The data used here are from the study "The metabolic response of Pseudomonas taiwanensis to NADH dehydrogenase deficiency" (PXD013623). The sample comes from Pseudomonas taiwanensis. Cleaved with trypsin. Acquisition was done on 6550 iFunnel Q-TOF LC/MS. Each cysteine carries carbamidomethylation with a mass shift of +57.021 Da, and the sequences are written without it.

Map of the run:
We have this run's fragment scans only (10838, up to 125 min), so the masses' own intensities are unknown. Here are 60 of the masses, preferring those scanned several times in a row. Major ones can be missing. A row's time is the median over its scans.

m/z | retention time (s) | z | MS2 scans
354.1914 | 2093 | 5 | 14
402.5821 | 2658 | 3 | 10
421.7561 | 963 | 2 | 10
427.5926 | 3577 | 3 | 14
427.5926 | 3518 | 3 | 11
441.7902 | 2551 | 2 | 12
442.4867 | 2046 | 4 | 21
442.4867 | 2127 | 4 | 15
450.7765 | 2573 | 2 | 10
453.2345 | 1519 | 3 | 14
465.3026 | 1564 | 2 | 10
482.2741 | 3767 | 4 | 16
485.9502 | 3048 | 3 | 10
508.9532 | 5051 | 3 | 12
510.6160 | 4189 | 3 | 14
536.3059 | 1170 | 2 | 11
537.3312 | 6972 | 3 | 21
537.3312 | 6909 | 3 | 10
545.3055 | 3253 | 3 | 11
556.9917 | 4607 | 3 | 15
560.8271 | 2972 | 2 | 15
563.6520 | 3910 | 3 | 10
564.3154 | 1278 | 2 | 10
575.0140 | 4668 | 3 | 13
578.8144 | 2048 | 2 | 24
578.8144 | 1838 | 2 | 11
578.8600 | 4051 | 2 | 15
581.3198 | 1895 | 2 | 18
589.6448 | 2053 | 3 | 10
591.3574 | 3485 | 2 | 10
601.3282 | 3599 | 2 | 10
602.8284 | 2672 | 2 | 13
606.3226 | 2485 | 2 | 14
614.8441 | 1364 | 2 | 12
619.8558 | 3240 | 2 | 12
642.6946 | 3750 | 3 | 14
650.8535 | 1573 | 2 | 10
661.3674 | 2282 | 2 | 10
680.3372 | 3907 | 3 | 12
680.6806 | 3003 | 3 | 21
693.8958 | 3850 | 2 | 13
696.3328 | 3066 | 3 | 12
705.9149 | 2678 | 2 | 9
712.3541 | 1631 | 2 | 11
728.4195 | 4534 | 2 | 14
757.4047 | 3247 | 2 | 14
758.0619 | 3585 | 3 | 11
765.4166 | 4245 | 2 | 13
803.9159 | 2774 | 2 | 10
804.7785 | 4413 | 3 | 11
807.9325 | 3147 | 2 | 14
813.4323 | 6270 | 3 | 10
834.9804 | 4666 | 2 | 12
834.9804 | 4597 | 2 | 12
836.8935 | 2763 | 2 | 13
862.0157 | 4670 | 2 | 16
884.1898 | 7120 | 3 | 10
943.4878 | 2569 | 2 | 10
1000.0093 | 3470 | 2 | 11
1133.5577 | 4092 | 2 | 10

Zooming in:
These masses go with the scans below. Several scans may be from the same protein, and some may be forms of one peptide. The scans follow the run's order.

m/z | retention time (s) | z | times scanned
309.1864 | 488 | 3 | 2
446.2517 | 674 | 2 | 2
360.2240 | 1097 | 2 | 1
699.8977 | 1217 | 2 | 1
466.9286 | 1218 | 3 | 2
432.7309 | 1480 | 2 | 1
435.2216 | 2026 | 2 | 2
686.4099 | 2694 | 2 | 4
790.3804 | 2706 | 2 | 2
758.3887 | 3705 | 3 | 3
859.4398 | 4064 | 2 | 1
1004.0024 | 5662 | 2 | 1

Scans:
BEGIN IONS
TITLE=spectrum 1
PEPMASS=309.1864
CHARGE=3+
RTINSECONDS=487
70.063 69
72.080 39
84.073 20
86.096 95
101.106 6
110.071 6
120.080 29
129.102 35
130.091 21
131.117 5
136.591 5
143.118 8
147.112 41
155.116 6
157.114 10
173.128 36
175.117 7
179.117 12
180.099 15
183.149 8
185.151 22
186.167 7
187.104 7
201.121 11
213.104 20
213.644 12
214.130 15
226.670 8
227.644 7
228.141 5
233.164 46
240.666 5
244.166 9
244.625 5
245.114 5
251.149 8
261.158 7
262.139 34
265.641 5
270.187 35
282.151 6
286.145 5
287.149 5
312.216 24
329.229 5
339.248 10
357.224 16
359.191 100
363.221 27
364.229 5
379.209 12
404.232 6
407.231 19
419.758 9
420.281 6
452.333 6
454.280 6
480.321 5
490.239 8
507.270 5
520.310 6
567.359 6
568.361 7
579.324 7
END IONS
Shortlist:
  SLRPLPDK, probability 0.99
Protein: Lysine--tRNA ligase (lysS, A0ABR6V552)
Peaks accounted for:
70.06  immonium P
86.10  immonium L/I
101.11  immonium K
129.10  y(1)-H2O
147.11  y(1)
173.13  a(2)
179.12  b(3)++
180.10  y(3)++
201.12  b(2)
227.64  b(4)++
245.11  y(2)-NH3
262.14  y(2)
329.23  a(3)
357.22  b(3)
359.19  y(3)
363.22  y(6)++
419.76  y(7)++
454.28  b(4)
567.36  b(5)

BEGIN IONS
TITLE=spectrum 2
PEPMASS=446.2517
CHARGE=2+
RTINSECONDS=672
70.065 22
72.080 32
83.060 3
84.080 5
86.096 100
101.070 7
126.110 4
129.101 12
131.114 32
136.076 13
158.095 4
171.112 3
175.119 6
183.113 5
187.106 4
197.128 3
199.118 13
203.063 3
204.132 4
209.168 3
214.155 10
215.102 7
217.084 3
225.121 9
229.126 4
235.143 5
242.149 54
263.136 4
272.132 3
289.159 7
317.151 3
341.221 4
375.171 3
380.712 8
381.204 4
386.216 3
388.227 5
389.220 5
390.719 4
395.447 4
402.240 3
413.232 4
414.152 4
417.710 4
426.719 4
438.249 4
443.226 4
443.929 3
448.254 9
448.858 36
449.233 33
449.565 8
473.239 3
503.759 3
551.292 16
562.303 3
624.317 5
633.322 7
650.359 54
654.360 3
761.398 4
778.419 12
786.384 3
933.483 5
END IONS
Shortlist:
  IQVYVNR, probability 0.99
Protein: Lysine--tRNA ligase (lysS, A0ABR6V552)
Peaks accounted for:
72.08  immonium V
86.10  immonium L/I
101.07  immonium Q
136.08  immonium Y
158.10  y(1)-NH3
175.12  y(1)
214.16  a(2)
225.12  b(2)-NH3
235.14  internal-VY-CO
242.15  b(2)
263.14  internal-VY
272.13  y(2)-NH3
289.16  y(2)
341.22  b(3)
381.20  y(6)-NH3++
388.23  y(3)
551.29  y(4)
650.36  y(5)
761.40  y(6)-NH3
778.42  y(6)

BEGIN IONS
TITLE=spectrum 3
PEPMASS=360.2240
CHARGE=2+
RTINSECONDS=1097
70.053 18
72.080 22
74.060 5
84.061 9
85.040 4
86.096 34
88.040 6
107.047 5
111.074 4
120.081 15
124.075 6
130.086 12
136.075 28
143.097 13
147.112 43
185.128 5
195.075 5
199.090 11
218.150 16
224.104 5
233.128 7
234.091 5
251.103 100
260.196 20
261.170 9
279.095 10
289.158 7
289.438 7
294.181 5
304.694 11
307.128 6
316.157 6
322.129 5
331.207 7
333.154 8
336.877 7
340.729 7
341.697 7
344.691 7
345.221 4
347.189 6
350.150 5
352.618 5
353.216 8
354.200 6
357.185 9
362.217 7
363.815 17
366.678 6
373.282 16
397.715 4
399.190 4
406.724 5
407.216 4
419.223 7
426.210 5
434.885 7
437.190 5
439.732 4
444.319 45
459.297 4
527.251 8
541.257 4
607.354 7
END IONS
Shortlist: not identified

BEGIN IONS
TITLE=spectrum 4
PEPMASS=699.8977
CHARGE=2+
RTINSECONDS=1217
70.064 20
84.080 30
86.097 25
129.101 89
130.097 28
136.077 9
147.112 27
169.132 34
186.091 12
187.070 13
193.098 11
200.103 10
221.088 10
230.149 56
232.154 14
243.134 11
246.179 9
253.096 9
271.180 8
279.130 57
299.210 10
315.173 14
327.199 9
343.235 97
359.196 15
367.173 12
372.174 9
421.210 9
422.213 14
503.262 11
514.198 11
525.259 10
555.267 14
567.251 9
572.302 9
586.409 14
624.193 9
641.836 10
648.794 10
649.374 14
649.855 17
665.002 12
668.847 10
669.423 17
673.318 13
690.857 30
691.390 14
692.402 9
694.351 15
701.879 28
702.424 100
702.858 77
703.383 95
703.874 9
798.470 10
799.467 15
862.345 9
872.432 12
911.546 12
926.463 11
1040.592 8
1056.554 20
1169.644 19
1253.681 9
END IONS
Shortlist:
  TKEELEAAAIPVK, probability 0.90
Protein: Lysine--tRNA ligase (lysS, A0ABR6V552)
Peaks accounted for:
70.06  immonium P
84.08  immonium K-NH3
86.10  immonium L/I
129.10  y(1)-H2O
147.11  y(1)
230.15  b(2)
246.18  y(2)
327.20  internal-AAAI
343.24  y(3)
359.20  b(3)
372.17  internal-EEL
649.37  y(12)++
669.42  y(7)
691.39  precursor-NH3++
798.47  y(8)
872.43  b(8)
911.55  y(9)
926.46  b(9)-NH3
1040.59  y(10)
1056.55  b(10)
1169.64  y(11)

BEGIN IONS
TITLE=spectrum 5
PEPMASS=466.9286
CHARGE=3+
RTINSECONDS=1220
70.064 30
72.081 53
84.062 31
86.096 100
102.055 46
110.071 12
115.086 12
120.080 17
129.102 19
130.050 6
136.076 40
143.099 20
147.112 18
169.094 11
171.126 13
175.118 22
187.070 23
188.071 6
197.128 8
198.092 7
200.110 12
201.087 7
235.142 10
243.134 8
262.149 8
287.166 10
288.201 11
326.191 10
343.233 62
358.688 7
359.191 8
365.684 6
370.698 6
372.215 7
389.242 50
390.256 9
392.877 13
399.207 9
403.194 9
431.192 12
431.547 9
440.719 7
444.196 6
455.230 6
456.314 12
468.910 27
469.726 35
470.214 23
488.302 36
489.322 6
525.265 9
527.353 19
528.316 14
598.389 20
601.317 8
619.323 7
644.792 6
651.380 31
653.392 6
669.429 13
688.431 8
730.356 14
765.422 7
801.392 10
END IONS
Same neutral mass as scan 4, at another charge and at about the same time. Recurring here: scan 4's b(3), y(1), y(3) and y(7).
Shortlist:
  TKEELEAAAIPVK, probability 0.99
Protein: Lysine--tRNA ligase (lysS, A0ABR6V552)
Peaks accounted for:
70.06  immonium P
72.08  immonium V
86.10  immonium L/I
102.06  immonium E
129.10  y(1)-H2O
147.11  y(1)
343.23  y(3)
359.19  b(3)
365.68  b(6)++
456.31  y(4)
527.35  y(5)
598.39  y(6)
601.32  b(5)
669.43  y(7)
730.36  b(6)
801.39  b(7)

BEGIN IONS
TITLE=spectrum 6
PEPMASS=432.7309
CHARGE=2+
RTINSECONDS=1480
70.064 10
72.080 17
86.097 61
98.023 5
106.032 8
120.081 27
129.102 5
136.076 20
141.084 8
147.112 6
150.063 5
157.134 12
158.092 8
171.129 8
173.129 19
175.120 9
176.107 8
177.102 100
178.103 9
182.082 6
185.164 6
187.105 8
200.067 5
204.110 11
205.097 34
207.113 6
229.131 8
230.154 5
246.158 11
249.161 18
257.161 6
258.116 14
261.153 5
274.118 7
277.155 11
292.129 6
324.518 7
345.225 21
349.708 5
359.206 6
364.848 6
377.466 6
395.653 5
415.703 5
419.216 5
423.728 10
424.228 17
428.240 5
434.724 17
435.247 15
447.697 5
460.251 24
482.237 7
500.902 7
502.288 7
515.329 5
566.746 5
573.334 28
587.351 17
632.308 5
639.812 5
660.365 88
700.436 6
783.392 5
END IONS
Shortlist:
  GFSLDVAR, probability 0.99
Protein: Serine--tRNA ligase (serS, A0A7L9GFS5)
Peaks accounted for:
72.08  immonium V
86.10  immonium L/I
120.08  immonium F
158.09  y(1)-NH3
175.12  y(1)
177.10  a(2)
178.10  a(2) iso1
205.10  b(2)
229.13  y(2)-NH3
246.16  y(2)
274.12  b(3)-H2O
292.13  b(3)
345.23  y(3)
423.73  precursor-H2O++
460.25  y(4)
573.33  y(5)
660.37  y(6)

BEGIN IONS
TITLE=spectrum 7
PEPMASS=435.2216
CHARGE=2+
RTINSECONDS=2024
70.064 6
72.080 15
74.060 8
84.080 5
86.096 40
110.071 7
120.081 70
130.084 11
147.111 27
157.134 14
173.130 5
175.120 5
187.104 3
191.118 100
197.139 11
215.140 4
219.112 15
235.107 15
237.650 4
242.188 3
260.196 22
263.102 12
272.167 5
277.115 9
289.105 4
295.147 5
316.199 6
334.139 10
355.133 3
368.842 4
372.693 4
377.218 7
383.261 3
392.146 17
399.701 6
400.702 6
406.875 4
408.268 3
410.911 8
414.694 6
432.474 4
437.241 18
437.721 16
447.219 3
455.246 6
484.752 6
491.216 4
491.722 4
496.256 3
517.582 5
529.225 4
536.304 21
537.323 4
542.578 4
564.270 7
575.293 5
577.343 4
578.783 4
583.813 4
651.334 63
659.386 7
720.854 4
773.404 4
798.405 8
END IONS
Shortlist:
  AFDFEIK, probability 0.95
Protein: Serine--tRNA ligase (serS, A0A7L9GFS5)
Peaks accounted for:
84.08  immonium K-NH3
86.10  immonium L/I
120.08  immonium F
130.08  y(1)-NH3
147.11  y(1)
191.12  a(2)
219.11  b(2)
235.11  internal-FD-CO
260.20  y(2)
263.10  internal-FD
277.12  internal-FE
334.14  b(3)
392.15  internal-DFE
399.70  y(6)++
536.30  y(4)
651.33  y(5)
798.41  y(6)

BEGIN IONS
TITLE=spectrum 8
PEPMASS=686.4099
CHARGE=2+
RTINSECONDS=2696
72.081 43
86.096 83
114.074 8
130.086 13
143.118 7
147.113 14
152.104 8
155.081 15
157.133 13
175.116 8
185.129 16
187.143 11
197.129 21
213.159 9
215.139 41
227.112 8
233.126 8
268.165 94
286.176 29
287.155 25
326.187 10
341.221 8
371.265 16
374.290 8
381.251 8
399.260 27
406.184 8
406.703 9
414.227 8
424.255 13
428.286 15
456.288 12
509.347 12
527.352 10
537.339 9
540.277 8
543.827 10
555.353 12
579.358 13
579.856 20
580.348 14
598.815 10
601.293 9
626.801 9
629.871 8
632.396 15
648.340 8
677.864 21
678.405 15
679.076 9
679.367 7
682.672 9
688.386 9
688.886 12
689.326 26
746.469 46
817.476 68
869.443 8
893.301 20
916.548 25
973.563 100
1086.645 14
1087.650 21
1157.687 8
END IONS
Shortlist: none found

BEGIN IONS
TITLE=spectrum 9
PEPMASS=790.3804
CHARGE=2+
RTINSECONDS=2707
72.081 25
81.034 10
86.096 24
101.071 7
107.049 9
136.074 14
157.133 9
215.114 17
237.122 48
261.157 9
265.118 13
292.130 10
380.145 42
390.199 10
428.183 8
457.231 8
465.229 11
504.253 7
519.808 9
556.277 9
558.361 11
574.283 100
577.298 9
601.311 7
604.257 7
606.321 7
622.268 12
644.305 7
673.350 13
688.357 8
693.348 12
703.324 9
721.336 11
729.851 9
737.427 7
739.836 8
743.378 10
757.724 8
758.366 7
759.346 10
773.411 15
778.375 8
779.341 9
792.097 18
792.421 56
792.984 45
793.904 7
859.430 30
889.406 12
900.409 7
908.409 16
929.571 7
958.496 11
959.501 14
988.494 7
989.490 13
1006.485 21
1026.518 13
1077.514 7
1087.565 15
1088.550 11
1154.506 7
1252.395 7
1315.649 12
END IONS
Shortlist:
  TYDLEVWVPSQDK, probability 0.99
Protein: Serine--tRNA ligase (serS, A0A7L9GFS5)
Peaks accounted for:
72.08  immonium V
86.10  immonium L/I
101.07  immonium Q
136.07  immonium Y
237.12  a(2)
265.12  b(2)
380.15  b(3)
390.20  y(3)
457.23  internal-DLEV
556.28  y(5)-H2O
574.28  y(5)
604.26  b(5)-H2O
622.27  b(5)
673.35  y(6)
693.35  a(6)
703.32  b(6)-H2O
721.34  b(6)
859.43  y(7)
889.41  b(7)-H2O
958.50  y(8)
1006.49  b(8)
1315.65  y(11)

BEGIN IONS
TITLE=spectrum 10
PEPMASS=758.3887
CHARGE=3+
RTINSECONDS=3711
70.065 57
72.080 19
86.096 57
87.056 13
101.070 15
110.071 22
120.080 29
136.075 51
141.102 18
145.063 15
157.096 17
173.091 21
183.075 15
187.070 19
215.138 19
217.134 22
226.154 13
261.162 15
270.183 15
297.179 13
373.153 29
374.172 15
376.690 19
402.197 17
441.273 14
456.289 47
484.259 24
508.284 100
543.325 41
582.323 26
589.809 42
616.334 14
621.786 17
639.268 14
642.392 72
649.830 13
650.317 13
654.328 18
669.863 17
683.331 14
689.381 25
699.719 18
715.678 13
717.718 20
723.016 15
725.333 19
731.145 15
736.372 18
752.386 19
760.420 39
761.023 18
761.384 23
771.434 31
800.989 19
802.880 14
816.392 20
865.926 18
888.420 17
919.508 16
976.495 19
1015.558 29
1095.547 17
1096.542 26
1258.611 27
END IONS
Shortlist:
  LEQPHFITEYPFEVSPLAR, probability 0.90
Protein: Lysine--tRNA ligase (lysS, A0ABR6V552)
Peaks accounted for:
70.07  immonium P
72.08  immonium V
86.10  immonium L/I
101.07  immonium Q
110.07  immonium H
120.08  immonium F
136.08  immonium Y
215.14  a(2)
261.16  internal-FI
374.17  internal-PFE
376.69  b(6)++
456.29  y(4)
508.28  y(9)++
543.33  y(5)
589.81  y(10)++
642.39  y(6)
654.33  y(11)++
771.43  y(7)
816.39  b(13)++
865.93  b(14)++
1015.56  y(9)
1095.55  b(9)
1258.61  b(10)

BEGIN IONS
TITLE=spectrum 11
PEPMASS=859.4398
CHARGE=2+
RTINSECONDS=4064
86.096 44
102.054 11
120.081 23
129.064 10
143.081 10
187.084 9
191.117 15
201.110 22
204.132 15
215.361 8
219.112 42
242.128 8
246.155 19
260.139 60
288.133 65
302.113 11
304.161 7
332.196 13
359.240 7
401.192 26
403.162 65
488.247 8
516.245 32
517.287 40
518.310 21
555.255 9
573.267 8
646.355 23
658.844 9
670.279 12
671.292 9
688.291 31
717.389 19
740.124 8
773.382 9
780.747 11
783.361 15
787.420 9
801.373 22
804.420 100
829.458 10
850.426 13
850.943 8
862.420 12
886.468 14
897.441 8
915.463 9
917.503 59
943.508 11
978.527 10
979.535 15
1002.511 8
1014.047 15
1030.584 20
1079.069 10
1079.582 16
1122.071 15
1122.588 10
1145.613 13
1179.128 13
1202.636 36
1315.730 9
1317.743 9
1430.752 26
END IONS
Shortlist:
  TWDLGDIISAEGTLAR, probability 0.99
Protein: Lysine--tRNA ligase (lysS, A0ABR6V552)
Peaks accounted for:
86.10  immonium L/I
102.05  immonium E
246.16  y(2)
260.14  a(2)
288.13  b(2)
302.11  internal-WD
359.24  y(3)
403.16  b(3)
488.25  a(4)
516.25  b(4)
555.26  b(5)-H2O
573.27  b(5)
646.36  y(6)
670.28  b(6)-H2O
688.29  b(6)
717.39  y(7)
773.38  a(7)
783.36  b(7)-H2O
801.37  b(7)
804.42  y(8)
850.43  precursor-H2O++
917.50  y(9)
1030.58  y(10)
1145.61  y(11)
1202.64  y(12)
1315.73  y(13)
1430.75  y(14)

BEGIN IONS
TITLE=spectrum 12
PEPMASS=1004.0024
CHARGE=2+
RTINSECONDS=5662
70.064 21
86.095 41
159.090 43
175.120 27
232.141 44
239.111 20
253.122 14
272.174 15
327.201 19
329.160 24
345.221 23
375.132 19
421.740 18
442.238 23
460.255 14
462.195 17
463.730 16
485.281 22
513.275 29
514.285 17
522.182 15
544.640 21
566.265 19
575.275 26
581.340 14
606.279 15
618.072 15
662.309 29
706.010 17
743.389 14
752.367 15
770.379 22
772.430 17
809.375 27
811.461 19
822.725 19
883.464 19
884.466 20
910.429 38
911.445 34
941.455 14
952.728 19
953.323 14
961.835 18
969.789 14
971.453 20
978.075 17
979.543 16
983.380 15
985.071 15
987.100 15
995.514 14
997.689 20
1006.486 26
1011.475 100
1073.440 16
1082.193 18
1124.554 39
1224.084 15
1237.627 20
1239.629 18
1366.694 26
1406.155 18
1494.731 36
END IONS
Shortlist:
  AAWLAQELLTTFSDDLGR, probability 0.99
Protein: SelT/SelW/SelH family protein (HU747_17925, A0ABR6VAF9)
Peaks accounted for:
86.10  immonium L/I
159.09  immonium W
175.12  y(1)
232.14  y(2)
329.16  b(3)
345.22  y(3)
442.24  b(4)
460.26  y(4)
513.28  b(5)
575.28  y(5)
662.31  y(6)
752.37  b(7)-H2O
770.38  b(7)
809.38  y(7)
883.46  b(8)
884.47  b(8) iso1
910.43  y(8)
979.54  b(9)-NH3
995.51  precursor-NH3++
1011.48  y(9)
1124.55  y(10)
1237.63  y(11)
1366.69  y(12)
1494.73  y(13)

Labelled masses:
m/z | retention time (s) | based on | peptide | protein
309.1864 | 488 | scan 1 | SLRPLPDK | lysS
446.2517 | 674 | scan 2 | IQVYVNR | lysS
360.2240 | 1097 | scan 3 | unknown | -
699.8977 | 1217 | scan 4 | TKEELEAAAIPVK | lysS
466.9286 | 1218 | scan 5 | TKEELEAAAIPVK | lysS
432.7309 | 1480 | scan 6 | GFSLDVAR | serS
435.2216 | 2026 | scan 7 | AFDFEIK | serS
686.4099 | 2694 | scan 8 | unknown | -
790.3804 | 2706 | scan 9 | TYDLEVWVPSQDK | serS
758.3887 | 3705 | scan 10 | LEQPHFITEYPFEVSPLAR | lysS
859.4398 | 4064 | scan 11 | TWDLGDIISAEGTLAR | lysS
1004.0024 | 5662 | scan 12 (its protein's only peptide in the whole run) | AAWLAQELLTTFSDDLGR | SelT/SelW/SelH family protein (A0ABR6VAF9) (rests on one peptide)

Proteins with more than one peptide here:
- Scans 1, 2, 4, 5, 10 and 11: 5 peptides of Lysine--tRNA ligase (lysS, A0ABR6V552). These scans cover residues 57-69, 91-97, 110-125, 144-151 and 379-397 of its 500 residues.
- Scans 6, 7 and 9: 3 peptides of Serine--tRNA ligase (serS, A0A7L9GFS5). These scans cover residues 22-29, 131-137 and 336-348 of its 426 residues.